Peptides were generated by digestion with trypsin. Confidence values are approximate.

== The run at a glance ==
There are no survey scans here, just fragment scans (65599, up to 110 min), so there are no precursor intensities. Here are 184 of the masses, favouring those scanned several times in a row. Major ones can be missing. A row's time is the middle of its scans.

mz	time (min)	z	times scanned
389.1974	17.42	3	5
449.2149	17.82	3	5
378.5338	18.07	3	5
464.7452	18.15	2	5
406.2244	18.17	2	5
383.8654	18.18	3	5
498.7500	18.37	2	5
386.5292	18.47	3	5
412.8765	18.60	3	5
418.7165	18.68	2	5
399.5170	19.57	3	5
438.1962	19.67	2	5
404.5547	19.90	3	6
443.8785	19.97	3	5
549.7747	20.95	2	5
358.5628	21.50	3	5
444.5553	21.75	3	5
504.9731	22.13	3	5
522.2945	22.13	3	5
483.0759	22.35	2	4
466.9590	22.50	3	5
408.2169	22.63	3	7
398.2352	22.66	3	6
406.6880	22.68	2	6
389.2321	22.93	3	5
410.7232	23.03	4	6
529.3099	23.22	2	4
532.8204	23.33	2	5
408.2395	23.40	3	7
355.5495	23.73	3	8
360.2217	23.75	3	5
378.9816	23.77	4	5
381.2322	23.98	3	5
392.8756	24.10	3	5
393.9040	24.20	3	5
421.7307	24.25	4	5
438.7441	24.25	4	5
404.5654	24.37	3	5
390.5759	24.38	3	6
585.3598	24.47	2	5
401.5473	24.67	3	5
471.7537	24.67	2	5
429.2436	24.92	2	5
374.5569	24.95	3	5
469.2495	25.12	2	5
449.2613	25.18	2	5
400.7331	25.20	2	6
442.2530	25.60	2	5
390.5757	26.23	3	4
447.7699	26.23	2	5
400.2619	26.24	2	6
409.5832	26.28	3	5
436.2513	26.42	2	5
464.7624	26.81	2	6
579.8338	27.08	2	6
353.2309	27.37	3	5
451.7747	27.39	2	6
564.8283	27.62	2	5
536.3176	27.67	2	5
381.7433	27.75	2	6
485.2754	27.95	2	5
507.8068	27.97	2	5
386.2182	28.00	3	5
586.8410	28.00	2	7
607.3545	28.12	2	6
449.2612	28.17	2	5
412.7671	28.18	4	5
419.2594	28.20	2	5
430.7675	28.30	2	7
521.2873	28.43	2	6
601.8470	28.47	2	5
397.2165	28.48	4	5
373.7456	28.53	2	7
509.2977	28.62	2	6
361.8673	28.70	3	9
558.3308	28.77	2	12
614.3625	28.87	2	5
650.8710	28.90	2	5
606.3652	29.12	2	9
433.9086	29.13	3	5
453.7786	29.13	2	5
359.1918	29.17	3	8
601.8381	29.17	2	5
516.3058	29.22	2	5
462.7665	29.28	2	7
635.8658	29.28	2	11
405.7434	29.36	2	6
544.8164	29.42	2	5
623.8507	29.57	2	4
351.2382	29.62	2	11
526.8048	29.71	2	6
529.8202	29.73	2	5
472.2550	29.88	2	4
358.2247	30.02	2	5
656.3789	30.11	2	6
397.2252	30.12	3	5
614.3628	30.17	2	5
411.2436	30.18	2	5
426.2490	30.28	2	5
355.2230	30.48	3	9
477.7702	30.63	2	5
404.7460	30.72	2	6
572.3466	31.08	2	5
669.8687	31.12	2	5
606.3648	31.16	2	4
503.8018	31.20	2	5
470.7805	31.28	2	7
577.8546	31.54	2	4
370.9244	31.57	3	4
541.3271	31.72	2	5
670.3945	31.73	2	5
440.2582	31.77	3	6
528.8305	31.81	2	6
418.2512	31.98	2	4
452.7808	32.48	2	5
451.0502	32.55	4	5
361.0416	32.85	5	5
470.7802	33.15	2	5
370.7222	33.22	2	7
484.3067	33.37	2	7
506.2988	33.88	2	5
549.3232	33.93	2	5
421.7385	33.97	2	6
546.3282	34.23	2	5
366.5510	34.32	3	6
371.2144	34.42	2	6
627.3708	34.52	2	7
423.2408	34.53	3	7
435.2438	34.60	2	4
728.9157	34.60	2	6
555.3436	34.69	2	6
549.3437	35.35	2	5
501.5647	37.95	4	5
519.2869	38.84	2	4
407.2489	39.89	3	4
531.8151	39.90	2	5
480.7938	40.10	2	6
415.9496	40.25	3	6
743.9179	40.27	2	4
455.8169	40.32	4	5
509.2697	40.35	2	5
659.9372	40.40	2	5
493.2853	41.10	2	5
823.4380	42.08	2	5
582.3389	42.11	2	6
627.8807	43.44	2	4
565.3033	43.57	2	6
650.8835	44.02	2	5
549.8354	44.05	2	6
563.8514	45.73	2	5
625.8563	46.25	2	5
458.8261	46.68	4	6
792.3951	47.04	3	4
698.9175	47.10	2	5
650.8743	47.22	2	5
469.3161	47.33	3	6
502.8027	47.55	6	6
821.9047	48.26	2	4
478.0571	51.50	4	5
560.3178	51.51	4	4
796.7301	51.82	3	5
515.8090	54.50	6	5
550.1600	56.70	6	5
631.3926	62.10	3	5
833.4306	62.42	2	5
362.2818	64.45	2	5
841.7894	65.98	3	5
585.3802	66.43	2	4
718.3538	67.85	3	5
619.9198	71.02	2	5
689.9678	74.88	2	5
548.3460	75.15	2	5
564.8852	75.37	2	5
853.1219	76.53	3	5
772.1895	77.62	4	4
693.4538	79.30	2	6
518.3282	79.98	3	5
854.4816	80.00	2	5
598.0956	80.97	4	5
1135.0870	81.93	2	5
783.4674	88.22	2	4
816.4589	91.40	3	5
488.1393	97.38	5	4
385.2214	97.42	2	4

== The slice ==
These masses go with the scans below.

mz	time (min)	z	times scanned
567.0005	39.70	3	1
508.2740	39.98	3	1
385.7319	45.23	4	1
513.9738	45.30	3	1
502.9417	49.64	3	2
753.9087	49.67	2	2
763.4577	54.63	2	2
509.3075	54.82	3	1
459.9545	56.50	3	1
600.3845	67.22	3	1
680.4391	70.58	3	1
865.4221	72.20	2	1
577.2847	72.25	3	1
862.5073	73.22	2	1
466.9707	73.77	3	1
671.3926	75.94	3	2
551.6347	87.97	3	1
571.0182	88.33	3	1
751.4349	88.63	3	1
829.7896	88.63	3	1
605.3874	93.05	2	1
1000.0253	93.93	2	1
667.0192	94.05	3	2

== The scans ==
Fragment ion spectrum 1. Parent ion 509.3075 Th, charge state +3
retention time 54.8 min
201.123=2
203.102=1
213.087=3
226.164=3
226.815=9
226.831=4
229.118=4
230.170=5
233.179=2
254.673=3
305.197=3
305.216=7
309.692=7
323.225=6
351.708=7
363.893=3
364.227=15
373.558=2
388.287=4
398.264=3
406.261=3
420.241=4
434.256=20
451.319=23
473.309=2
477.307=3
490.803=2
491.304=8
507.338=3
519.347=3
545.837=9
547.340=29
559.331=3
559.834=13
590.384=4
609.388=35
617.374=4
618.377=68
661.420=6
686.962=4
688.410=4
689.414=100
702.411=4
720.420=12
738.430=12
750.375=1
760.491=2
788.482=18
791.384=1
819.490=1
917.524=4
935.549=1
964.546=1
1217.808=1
Candidate peptides:
1. (+304.21)-EIAAVETGK(+304.21) | very high, 99%
Labelled peaks:
  201.123 int(VE-CO)
  226.164 y1++
  229.118 int(VE)
  254.673 y2++
  305.197 y3++
  305.216 whole tag
  406.261 a1
  434.256 b1
  451.319 y1
  519.347 a2
  547.340 b2
  590.384 a3
  609.388 y3
  618.377 b3
  661.420 a4
  689.414 b4
  720.420 y4-H2O
  738.430 y4
  760.491 a5
  788.482 b5
  819.490 y5-H2O
  917.524 b6

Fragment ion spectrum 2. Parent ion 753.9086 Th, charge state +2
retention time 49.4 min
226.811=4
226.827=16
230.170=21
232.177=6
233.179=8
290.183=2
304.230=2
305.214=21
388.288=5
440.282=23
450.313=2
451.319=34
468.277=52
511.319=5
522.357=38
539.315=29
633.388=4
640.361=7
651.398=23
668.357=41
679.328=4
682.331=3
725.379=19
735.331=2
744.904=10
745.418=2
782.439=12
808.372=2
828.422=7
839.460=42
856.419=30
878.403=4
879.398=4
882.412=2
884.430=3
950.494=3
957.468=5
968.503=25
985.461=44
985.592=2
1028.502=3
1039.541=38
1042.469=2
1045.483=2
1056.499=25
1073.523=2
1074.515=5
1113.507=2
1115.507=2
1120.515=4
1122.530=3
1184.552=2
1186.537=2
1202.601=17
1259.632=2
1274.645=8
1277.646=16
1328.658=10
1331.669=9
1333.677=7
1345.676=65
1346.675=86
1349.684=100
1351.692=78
Candidate peptides:
1. (+304.21)-YAEGMEAK(+304.21) | very high, 99%
Labelled peaks:
  305.214 whole tag
  440.282 a1
  451.319 y1
  468.277 b1
  511.319 a2
  522.357 y2
  539.315 b2
  633.388 y3-H2O
  640.361 a3
  651.398 y3
  668.357 b3
  725.379 b4
  744.904 precursor-H2O++
  782.439 y4
  828.422 a5
  839.460 y5
  856.419 b5
  950.494 y6-H2O
  957.468 a6
  968.503 y6
  985.461 b6
  1028.502 a7
  1039.541 y7
  1056.499 b7

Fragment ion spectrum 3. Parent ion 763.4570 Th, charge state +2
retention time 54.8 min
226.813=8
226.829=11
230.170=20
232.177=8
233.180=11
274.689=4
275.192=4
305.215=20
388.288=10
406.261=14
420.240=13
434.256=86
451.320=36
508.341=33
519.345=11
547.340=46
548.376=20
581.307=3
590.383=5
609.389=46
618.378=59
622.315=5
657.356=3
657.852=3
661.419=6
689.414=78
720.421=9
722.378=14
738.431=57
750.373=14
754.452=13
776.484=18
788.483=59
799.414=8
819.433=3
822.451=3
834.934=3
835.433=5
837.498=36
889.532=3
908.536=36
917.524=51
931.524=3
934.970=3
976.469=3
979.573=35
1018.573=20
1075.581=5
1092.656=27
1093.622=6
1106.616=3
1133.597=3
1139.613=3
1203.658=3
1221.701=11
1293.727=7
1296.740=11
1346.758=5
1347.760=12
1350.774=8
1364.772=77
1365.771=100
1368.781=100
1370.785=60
Same neutral mass as scan 1, in a different charge state and at about the same time. Shared peaks include scan 1's b2, b3, b4, b5, b6, y1, y3 and y4.
Candidate peptides:
1. (+304.21)-EIAAVETGK(+304.21) | very high, 99%
Labelled peaks:
  305.215 whole tag
  406.261 a1
  434.256 b1
  451.320 y1
  508.341 y2
  519.345 a2
  547.340 b2
  590.383 a3
  609.389 y3
  618.378 b3
  661.419 a4
  689.414 b4
  720.421 y4-H2O
  738.431 y4
  754.452 precursor-H2O++
  788.483 b5
  837.498 y5
  889.532 a6
  908.536 y6
  917.524 b6
  979.573 y7
  1018.573 b7
  1092.656 y8

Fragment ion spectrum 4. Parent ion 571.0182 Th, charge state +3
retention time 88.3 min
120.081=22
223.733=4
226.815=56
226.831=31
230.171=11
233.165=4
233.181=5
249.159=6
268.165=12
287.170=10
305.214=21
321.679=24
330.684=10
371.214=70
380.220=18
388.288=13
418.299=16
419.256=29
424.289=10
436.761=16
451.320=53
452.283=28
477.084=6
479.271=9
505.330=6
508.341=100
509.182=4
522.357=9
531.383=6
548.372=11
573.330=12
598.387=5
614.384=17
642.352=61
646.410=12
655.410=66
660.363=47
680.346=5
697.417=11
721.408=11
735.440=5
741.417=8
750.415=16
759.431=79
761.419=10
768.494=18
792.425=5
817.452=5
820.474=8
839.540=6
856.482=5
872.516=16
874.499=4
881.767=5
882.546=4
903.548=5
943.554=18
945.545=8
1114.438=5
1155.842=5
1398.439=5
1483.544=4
Candidate peptides:
1. (+304.21)-NPGSVLALFGK(+304.21) | very high, 99%
Labelled peaks:
  120.081 imm F
  305.214 whole tag
  419.256 b1
  451.320 y1
  508.341 y2
  573.330 b3
  642.352 b4-H2O
  655.410 y3
  660.363 b4
  741.417 b5-H2O
  759.431 b5
  768.494 y4
  872.516 b6
  943.554 b7

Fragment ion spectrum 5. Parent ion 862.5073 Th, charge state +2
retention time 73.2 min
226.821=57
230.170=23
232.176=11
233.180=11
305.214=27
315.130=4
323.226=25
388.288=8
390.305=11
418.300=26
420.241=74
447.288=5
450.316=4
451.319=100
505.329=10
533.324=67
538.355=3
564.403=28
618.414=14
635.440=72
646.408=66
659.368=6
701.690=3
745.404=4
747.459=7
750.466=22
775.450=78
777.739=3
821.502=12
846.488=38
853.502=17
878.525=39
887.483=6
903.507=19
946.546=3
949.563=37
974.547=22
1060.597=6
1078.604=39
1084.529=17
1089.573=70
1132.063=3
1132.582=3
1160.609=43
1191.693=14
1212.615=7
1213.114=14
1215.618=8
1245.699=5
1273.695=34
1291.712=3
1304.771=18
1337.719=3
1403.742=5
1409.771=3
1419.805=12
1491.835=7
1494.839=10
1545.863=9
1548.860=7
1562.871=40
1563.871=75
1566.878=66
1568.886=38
Candidate peptides:
1. (+304.21)-DLIEAGADAIK(+304.21) | very high, 99%
Labelled peaks:
  305.214 whole tag
  315.130 int(AGAD)
  420.241 b1
  451.319 y1
  505.329 a2
  533.324 b2
  564.403 y2
  618.414 a3
  635.440 y3
  646.408 b3
  747.459 a4
  750.466 y4
  775.450 b4
  821.502 y5
  846.488 b5
  853.502 precursor-H2O++
  878.525 y6
  903.507 b6
  946.546 a7
  949.563 y7
  974.547 b7
  1060.597 y8-H2O
  1078.604 y8
  1089.573 b8
  1160.609 b9
  1191.693 y9
  1245.699 a10
  1273.695 b10
  1304.771 y10

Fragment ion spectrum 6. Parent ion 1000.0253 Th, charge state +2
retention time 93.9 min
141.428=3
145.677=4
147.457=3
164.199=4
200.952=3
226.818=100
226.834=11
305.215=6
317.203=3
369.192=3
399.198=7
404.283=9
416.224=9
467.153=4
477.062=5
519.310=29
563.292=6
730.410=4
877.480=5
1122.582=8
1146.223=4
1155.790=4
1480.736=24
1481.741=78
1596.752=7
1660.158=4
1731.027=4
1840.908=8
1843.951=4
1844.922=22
Candidate peptides:
1. (+304.21)-VDPNFPFAMLFPGSR | high, 90%
Labelled peaks:
  305.215 whole tag
  399.198 y4-NH3
  404.283 b1
  416.224 y4
  519.310 b2
  563.292 y5
  730.410 b4
  877.480 b5
  1122.582 y10
  1480.736 y13

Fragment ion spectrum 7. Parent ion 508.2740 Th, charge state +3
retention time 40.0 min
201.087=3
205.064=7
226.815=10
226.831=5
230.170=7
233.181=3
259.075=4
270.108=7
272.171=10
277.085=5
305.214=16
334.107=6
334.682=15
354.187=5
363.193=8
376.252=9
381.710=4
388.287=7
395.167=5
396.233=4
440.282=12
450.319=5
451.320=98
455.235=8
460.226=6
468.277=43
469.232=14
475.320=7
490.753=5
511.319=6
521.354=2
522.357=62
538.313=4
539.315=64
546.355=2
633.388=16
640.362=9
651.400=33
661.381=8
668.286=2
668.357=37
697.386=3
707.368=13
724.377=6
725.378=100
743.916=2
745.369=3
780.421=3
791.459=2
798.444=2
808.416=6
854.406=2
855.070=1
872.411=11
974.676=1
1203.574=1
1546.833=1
Against scan 2, the neutral mass is about 16.00 Da heavier. Shared peaks include scan 2's b1, b2, b3, b4, y1, y2 and y3. Moved by the same mass: scan 2's b5 to 872.411.
Candidate peptides:
1. (+304.21)-YAEGM(+15.99)EAK(+304.21) | very high, 99%
Labelled peaks:
  201.087 int(AE)
  205.064 int(GM(+15.99))
  259.075 int(M(+15.99)E-H2O)
  277.085 int(M(+15.99)E)
  305.214 whole tag
  334.107 int(EGM(+15.99))
  440.282 a1
  451.320 y1
  468.277 b1
  511.319 a2
  522.357 y2
  539.315 b2
  633.388 y3-H2O
  640.362 a3
  651.400 y3
  668.357 b3
  697.386 a4
  707.368 b4-H2O
  725.378 b4
  780.421 y4-H2O
  791.459 y5-CH4SO
  808.416 b5-CH4SO
  854.406 b5-H2O
  872.411 b5

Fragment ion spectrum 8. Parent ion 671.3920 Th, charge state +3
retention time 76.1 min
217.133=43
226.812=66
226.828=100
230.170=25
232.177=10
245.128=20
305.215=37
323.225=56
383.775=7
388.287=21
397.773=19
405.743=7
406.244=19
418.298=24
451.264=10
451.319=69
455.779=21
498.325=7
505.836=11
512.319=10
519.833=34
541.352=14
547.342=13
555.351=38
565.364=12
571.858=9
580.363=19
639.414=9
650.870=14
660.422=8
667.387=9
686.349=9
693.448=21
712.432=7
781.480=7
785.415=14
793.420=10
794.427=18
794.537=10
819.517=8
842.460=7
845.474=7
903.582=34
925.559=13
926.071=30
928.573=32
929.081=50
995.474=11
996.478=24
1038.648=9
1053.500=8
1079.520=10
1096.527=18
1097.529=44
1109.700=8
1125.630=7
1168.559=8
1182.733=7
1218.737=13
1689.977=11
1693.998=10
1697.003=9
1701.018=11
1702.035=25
Candidate peptides: unknown

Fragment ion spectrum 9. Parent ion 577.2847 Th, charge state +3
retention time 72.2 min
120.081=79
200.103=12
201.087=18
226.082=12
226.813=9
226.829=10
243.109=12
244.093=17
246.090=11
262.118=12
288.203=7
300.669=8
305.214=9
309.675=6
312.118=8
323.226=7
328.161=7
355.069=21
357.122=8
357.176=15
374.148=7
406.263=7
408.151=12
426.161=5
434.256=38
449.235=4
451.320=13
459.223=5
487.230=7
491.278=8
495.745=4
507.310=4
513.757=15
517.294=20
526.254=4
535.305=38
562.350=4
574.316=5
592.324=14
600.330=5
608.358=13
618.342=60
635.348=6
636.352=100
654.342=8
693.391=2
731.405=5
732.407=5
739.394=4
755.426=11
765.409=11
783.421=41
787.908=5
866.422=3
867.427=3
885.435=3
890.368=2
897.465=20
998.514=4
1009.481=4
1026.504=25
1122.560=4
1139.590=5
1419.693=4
Candidate peptides:
1. (+304.21)-ETTFNELMNQQA | very high, 99%
Labelled peaks:
  120.081 imm F
  200.103 y2-H2O
  201.087 y2-NH3
  226.082 int(NE-H2O)
  243.109 int(NQ)
  244.093 int(NE)
  246.090 int(MN)
  262.118 int(FN)
  305.214 whole tag
  328.161 y3-H2O
  357.176 int(NEL)
  374.148 int(MNQ)
  406.263 a1
  434.256 b1
  487.230 int(LMNQ)
  507.310 a2
  517.294 b2-H2O
  535.305 b2
  608.358 a3
  618.342 b3-H2O
  636.352 b3
  755.426 a4
  765.409 b4-H2O
  783.421 b4
  897.465 b5
  998.514 a6
  1009.481 b6-NH3
  1026.504 b6
  1122.560 b7-NH3
  1139.590 b7

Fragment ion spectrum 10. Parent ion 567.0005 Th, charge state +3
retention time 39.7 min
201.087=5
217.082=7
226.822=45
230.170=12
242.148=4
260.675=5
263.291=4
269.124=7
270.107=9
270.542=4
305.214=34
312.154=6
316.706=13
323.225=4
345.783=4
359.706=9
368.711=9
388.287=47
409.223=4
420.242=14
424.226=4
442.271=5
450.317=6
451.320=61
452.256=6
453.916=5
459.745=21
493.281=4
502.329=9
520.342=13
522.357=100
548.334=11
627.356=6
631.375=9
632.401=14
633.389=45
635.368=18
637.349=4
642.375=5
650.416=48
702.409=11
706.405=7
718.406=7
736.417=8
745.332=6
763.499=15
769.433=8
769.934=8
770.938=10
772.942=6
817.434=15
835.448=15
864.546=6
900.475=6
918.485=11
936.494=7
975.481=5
Candidate peptides:
1. EASK(+304.21)DTLQAK(+304.21) | very high, 99%
Labelled peaks:
  201.087 b2
  217.082 int(DT)
  242.148 int(LQ)
  270.107 b3-H2O
  305.214 whole tag
  409.223 b5-H2O++
  451.320 y1
  459.745 b6-H2O++
  502.329 int(SK(+304.21)-H2O)
  520.342 int(SK(+304.21))
  522.357 y2
  548.334 int(K(+304.21)D)
  632.401 y3-H2O
  633.389 y3-NH3
  635.368 int(SK(+304.21)D)
  650.416 y3
  702.409 b4-H2O
  706.405 int(ASK(+304.21)D)
  736.417 int(SK(+304.21)DT)
  763.499 y4
  817.434 b5-H2O
  835.448 b5
  864.546 y5
  918.485 b6-H2O
  936.494 b6

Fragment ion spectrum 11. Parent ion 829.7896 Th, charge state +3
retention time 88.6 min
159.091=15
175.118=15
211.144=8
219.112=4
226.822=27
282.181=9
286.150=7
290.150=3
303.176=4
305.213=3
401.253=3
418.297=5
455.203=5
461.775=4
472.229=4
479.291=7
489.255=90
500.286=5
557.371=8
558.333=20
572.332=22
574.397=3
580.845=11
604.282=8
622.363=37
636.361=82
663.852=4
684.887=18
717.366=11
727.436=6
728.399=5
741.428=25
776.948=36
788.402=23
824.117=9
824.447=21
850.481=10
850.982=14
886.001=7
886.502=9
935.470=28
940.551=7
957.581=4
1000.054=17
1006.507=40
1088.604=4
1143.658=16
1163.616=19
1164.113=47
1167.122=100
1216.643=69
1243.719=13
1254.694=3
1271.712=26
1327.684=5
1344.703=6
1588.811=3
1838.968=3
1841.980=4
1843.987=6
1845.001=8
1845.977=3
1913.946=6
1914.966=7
Candidate peptides:
1. (+304.21)-LRPQTGWQPLAFALDWQR | very high, 99%
Labelled peaks:
  159.091 imm W
  175.118 y1
  211.144 int(PL)
  219.112 int(AF)
  282.181 int(PLA)
  286.150 y2-NH3
  290.150 int(AFA)
  303.176 y2
  305.213 whole tag
  418.297 b1
  472.229 y3-NH3
  479.291 b6++
  489.255 y3
  500.286 int(PLAFA)
  557.371 b2-NH3
  572.332 b7++
  574.397 b2
  604.282 y4
  636.361 b8++
  663.852 y11-H2O++
  684.887 b9++
  717.366 y5
  741.428 b10++
  776.948 b11++
  788.402 y6
  824.117 precursor-NH3+++
  824.447 precursor-NH3+++ isotope
  850.481 b12++
  850.982 b12++ isotope
  886.001 b13++
  886.502 b13++ isotope
  935.470 y7
  940.551 b6-NH3
  957.581 b6
  1000.054 b15++
  1006.507 y8
  1143.658 b7
  1216.643 y10
  1243.719 a8
  1254.694 b8-NH3
  1271.712 b8
  1327.684 y11-NH3
  1344.703 y11
  1913.946 y16

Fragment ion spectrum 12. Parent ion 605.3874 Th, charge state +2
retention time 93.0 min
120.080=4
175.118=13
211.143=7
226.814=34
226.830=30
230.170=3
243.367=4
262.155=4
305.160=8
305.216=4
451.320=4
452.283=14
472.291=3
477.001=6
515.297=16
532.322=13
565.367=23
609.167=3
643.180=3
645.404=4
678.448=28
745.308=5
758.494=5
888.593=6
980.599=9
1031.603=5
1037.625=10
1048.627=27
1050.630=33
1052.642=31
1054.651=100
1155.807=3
Candidate peptides:
1. (+304.21)-FLLPLFR | moderate, 80%
Labelled peaks:
  120.080 imm F
  175.118 y1
  305.160 y2-NH3
  305.216 whole tag
  452.283 b1
  515.297 y4-NH3
  532.322 y4
  565.367 b2
  645.404 y5
  678.448 b3
  758.494 y6
  888.593 b5

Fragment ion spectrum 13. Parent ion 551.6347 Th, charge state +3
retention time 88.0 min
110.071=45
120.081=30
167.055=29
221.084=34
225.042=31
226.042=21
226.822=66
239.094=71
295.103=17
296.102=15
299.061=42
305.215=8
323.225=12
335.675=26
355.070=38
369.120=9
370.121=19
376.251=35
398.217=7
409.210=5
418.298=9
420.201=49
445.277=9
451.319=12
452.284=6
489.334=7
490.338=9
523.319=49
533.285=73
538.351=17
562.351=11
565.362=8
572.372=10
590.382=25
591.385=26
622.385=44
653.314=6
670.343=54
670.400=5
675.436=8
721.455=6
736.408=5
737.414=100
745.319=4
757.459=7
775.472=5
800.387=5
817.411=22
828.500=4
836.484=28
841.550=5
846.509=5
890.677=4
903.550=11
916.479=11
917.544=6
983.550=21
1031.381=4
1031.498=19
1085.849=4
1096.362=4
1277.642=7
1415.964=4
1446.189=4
Candidate peptides:
1. (+304.21)-AFVDVFHLMGGR | very high, 99%
Labelled peaks:
  110.071 imm H
  120.081 imm F
  305.215 whole tag
  335.675 y6++
  376.251 b1
  398.217 int(FHL)
  409.210 y7++
  420.201 y4
  523.319 b2
  533.285 y5
  622.385 b3
  653.314 y6-NH3
  670.343 y6
  737.414 b4
  800.387 y7-NH3
  817.411 y7
  836.484 b5
  916.479 y8
  983.550 b6
  1031.498 y9
  1277.642 y11

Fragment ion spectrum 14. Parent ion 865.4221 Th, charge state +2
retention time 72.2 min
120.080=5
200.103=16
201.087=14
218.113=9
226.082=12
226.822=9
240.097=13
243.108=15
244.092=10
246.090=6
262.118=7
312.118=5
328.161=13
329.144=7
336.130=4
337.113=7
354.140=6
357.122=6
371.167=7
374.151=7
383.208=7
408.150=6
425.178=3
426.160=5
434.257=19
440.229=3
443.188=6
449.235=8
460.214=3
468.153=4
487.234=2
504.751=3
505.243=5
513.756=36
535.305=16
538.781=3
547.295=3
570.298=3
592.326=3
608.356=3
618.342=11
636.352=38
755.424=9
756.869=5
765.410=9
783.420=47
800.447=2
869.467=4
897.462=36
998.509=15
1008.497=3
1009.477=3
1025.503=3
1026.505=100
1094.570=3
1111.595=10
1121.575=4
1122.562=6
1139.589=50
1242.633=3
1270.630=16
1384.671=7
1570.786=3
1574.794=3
Same neutral mass as scan 9, in a different charge state and at about the same time. The peaks in common include that scan's b1, b2, b3, b4, b5, b6 and b7.
Candidate peptides:
1. (+304.21)-ETTFNELMNQQA | very high, 99%
Labelled peaks:
  120.080 imm F
  200.103 y2-H2O
  201.087 y2-NH3
  218.113 y2
  226.082 int(NE-H2O)
  243.108 int(NQ)
  244.092 int(NE)
  246.090 int(MN)
  262.118 int(FN)
  328.161 y3-H2O
  329.144 y3-NH3
  371.167 int(NQQ)
  374.151 int(MNQ)
  434.257 b1
  443.188 y4-NH3
  460.214 y4
  487.234 int(LMNQ)
  535.305 b2
  608.356 a3
  618.342 b3-H2O
  636.352 b3
  755.424 a4
  765.410 b4-H2O
  783.420 b4
  869.467 a5
  897.462 b5
  998.509 a6
  1008.497 b6-H2O
  1009.477 b6-NH3
  1026.505 b6
  1111.595 a7
  1121.575 b7-H2O
  1122.562 b7-NH3
  1139.589 b7
  1242.633 a8
  1270.630 b8
  1384.671 b9

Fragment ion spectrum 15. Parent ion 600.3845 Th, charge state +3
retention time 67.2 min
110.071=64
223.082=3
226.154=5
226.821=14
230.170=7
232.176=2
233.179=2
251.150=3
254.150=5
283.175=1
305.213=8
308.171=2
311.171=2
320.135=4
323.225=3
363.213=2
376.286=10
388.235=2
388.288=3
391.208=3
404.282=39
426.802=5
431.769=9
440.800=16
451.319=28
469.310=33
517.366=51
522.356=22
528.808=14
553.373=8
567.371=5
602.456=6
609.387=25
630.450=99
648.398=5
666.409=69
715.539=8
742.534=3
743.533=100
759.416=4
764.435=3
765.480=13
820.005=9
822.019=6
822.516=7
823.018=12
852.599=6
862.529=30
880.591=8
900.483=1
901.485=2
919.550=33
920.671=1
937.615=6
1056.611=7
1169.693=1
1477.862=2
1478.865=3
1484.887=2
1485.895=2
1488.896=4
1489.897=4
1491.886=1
Candidate peptides:
1. (+304.21)-VILLHGPVGSAK(+304.21) | very high, 99%
Labelled peaks:
  110.071 imm H
  251.150 int(LH)
  254.150 int(GPV)
  305.213 whole tag
  308.171 int(LHG)
  311.171 int(GPVG)
  376.286 a1
  391.208 int(HGPV)
  404.282 b1
  431.769 y6++
  440.800 b5++
  451.319 y1
  469.310 b6++
  517.366 b2
  522.356 y2
  528.808 y8++
  567.371 b8++
  602.456 a3
  609.387 y3
  630.450 b3
  648.398 y4-H2O
  666.409 y4
  715.539 a4
  743.533 b4
  765.480 y5
  852.599 a5
  862.529 y6
  880.591 b5
  919.550 y7
  937.615 b6
  1056.611 y8
  1169.693 y9

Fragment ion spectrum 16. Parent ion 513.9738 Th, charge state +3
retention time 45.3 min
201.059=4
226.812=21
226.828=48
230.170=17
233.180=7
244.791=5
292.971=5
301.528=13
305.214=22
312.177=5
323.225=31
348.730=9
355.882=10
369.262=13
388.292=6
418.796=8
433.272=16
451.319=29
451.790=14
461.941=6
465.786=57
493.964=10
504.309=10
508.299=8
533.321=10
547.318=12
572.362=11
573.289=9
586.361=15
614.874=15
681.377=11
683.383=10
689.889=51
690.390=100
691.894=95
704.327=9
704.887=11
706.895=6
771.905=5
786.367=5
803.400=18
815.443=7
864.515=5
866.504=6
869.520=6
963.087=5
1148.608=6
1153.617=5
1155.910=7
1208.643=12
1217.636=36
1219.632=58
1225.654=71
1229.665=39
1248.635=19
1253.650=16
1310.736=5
Candidate peptides:
1. (+304.21)-K(+304.21)VMGFGHR | high, 90%
Labelled peaks:
  305.214 whole tag
  312.177 y2
  369.262 b1++
  418.796 b2++
  504.309 b4-NH3++
  508.299 precursor-NH3+++
  573.289 y5
  586.361 b5++
  614.874 b6++
  704.327 y6
  786.367 y7-NH3
  803.400 y7

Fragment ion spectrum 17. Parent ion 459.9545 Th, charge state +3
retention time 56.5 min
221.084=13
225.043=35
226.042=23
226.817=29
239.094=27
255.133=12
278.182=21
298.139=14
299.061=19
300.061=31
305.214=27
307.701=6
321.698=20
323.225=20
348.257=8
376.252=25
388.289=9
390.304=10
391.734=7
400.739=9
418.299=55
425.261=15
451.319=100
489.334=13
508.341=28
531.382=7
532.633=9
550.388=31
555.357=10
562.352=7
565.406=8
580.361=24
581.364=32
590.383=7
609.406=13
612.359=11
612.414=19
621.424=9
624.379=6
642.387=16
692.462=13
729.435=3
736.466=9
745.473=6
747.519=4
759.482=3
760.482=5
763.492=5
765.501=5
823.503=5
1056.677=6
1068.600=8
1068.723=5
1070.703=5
Candidate peptides: none found

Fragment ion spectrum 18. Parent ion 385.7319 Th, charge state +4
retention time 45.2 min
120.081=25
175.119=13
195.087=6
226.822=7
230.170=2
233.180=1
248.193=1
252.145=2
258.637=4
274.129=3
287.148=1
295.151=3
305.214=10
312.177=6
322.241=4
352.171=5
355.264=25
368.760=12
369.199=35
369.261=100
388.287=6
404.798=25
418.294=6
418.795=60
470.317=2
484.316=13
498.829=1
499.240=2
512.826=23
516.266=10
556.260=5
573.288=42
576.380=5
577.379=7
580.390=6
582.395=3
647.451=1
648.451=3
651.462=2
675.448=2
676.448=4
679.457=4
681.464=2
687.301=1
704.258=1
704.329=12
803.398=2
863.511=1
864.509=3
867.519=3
Same neutral mass as scan 16, in a different charge state and at about the same time. The peaks in common include scan 16's b1++, b2++, y2, y5, y6 and y7.
Candidate peptides:
1. (+304.21)-K(+304.21)VMGFGHR | very high, 99%
Labelled peaks:
  120.081 imm F
  175.119 y1
  195.087 int(GH)
  258.637 y4++
  287.148 y5++
  295.151 y2-NH3
  305.214 whole tag
  312.177 y2
  352.171 y3-NH3
  369.199 y3
  369.261 b1++
  418.795 b2++
  484.316 b3++
  499.240 y4-NH3
  512.826 b4++
  516.266 y4
  556.260 y5-NH3
  573.288 y5
  687.301 y6-NH3
  704.329 y6
  803.398 y7

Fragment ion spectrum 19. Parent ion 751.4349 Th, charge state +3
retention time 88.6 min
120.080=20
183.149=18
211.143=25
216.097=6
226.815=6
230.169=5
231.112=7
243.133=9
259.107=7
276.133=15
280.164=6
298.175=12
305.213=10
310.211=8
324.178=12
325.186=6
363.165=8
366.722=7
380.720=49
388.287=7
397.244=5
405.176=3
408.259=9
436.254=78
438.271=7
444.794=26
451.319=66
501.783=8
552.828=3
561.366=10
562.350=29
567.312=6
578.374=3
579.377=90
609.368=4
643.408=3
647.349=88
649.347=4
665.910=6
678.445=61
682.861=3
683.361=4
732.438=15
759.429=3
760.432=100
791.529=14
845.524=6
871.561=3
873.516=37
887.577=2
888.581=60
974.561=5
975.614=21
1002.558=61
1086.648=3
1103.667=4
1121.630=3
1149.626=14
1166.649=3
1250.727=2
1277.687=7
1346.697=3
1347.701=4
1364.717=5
Candidate peptides:
1. (+304.21)-MPNLLEFQSPLVQK(+304.21) | very high, 99%
Labelled peaks:
  120.080 imm F
  183.149 int(PL-CO)
  211.143 int(PL)
  216.097 int(QS)
  243.133 int(LE)
  276.133 int(FQ)
  280.164 int(SPL-H2O)
  298.175 int(SPL)
  305.213 whole tag
  310.211 int(PLV)
  325.186 int(PNL)
  363.165 int(FQS)
  397.244 int(SPLV)
  405.176 int(EFQ)
  408.259 a1
  436.254 b1
  438.271 int(PNLL)
  444.794 y5++
  451.319 y1
  561.366 y2-H2O
  562.350 y2-NH3
  567.312 int(PNLLE)
  579.377 y2
  647.349 b3
  678.445 y3
  732.438 a4
  760.432 b4
  791.529 y4
  845.524 a5
  871.561 y5-NH3
  873.516 b5
  888.581 y5
  974.561 a6
  975.614 y6
  1002.558 b6
  1086.648 y7-NH3
  1103.667 y7
  1121.630 a7
  1149.626 b7
  1277.687 b8
  1346.697 b9-H2O
  1347.701 b9-NH3
  1364.717 b9

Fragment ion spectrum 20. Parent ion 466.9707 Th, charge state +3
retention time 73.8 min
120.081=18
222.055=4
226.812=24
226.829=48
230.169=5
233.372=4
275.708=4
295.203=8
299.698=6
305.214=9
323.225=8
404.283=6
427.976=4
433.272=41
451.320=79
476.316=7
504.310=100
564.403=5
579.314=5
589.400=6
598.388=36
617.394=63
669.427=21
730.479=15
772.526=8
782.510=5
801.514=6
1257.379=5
Candidate peptides:
1. (+304.21)-QAILAFK(+304.21) | very high, 99%
Labelled peaks:
  120.081 imm F
  299.698 y2++
  305.214 whole tag
  433.272 b1
  451.320 y1
  476.316 a2
  504.310 b2
  589.400 a3
  598.388 y2
  617.394 b3
  669.427 y3
  730.479 b4
  782.510 y4
  801.514 b5

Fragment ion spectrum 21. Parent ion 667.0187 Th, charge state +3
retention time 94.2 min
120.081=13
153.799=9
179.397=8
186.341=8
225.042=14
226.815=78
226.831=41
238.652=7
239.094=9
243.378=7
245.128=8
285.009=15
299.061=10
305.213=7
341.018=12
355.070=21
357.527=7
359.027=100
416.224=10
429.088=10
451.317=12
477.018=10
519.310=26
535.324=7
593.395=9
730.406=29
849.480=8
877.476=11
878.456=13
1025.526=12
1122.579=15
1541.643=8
The same neutral mass as scan 6, in a different charge state and at about the same time. The peaks in common include that scan's b2, b4, b5, y4 and y10.
Candidate peptides:
1. (+304.21)-VDPNFPFAMLFPGSR | high, 90%
Labelled peaks:
  120.081 imm F
  245.128 y2-NH3
  305.213 whole tag
  416.224 y4
  519.310 b2
  730.406 b4
  849.480 a5
  877.476 b5
  878.456 y8
  1025.526 y9
  1122.579 y10

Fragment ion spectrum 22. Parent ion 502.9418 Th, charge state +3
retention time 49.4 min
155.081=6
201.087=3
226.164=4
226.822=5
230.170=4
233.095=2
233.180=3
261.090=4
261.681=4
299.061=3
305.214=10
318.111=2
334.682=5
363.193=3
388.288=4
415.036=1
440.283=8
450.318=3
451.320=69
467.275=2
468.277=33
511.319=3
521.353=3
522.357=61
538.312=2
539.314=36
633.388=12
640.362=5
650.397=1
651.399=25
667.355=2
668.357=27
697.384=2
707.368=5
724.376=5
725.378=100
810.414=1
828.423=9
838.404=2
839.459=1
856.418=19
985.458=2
The same neutral mass as scan 2, at another charge and at about the same time. Shared peaks include that scan's b3, b4, b5, b6, y1, y2, y3 and y5.
Candidate peptides:
1. (+304.21)-YAEGMEAK(+304.21) | very high, 99%
Labelled peaks:
  201.087 int(AE)
  226.164 y1++
  233.095 int(ME-CO)
  261.090 int(ME)
  261.681 y2++
  305.214 whole tag
  318.111 int(EGM)
  440.283 a1
  451.320 y1
  468.277 b1
  511.319 a2
  522.357 y2
  539.314 b2
  633.388 y3-H2O
  640.362 a3
  651.399 y3
  668.357 b3
  697.384 a4
  707.368 b4-H2O
  725.378 b4
  828.423 a5
  838.404 b5-H2O
  839.459 y5
  856.418 b5
  985.458 b6

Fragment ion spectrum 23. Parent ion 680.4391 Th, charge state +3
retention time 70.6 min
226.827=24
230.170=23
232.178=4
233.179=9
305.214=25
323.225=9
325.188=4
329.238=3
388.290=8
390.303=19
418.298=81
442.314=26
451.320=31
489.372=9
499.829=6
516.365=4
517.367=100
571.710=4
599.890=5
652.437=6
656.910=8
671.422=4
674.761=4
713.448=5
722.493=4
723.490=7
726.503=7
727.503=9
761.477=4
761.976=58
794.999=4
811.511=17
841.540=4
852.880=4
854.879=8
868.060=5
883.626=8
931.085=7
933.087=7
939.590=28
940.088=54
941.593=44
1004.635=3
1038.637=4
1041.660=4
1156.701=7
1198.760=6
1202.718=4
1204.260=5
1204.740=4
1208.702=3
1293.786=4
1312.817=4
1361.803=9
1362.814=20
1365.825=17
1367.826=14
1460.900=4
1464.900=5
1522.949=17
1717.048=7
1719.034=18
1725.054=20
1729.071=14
Candidate peptides:
1. (+304.21)-LVPLNSIDK(+304.21)K(+304.21) | very high, 99%
Labelled peaks:
  305.214 whole tag
  325.188 int(PLN)
  390.303 a1
  418.298 b1
  442.314 y2++
  451.320 y1
  489.372 a2
  499.829 y3++
  517.367 b2
  599.890 y5++
  656.910 y6++
  674.761 precursor-NH3+++
  713.448 y7++
  727.503 b4
  761.976 y8++
  794.999 b9++
  811.511 y9++
  841.540 b5
  883.626 y2
  1041.660 b7
  1156.701 b8
  1198.760 y5
  1312.817 y6
  1522.949 y8

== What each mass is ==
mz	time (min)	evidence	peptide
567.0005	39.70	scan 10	EASK(+304.21)DTLQAK(+304.21)
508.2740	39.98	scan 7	(+304.21)-YAEGM(+15.99)EAK(+304.21)
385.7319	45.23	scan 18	(+304.21)-K(+304.21)VMGFGHR
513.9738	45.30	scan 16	(+304.21)-K(+304.21)VMGFGHR
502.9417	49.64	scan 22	(+304.21)-YAEGMEAK(+304.21)
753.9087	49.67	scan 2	(+304.21)-YAEGMEAK(+304.21)
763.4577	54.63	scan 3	(+304.21)-EIAAVETGK(+304.21)
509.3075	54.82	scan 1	(+304.21)-EIAAVETGK(+304.21)
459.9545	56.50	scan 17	unknown
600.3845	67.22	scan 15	(+304.21)-VILLHGPVGSAK(+304.21)
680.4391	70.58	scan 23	(+304.21)-LVPLNSIDK(+304.21)K(+304.21)
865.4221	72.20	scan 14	(+304.21)-ETTFNELMNQQA
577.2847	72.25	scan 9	(+304.21)-ETTFNELMNQQA
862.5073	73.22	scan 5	(+304.21)-DLIEAGADAIK(+304.21)
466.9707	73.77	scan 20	(+304.21)-QAILAFK(+304.21)
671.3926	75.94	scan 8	unknown
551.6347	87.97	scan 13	(+304.21)-AFVDVFHLMGGR
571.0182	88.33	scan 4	(+304.21)-NPGSVLALFGK(+304.21)
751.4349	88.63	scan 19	(+304.21)-MPNLLEFQSPLVQK(+304.21)
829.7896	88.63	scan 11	(+304.21)-LRPQTGWQPLAFALDWQR
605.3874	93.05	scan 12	(+304.21)-FLLPLFR (uncertain)
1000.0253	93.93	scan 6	(+304.21)-VDPNFPFAMLFPGSR
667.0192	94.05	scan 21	(+304.21)-VDPNFPFAMLFPGSR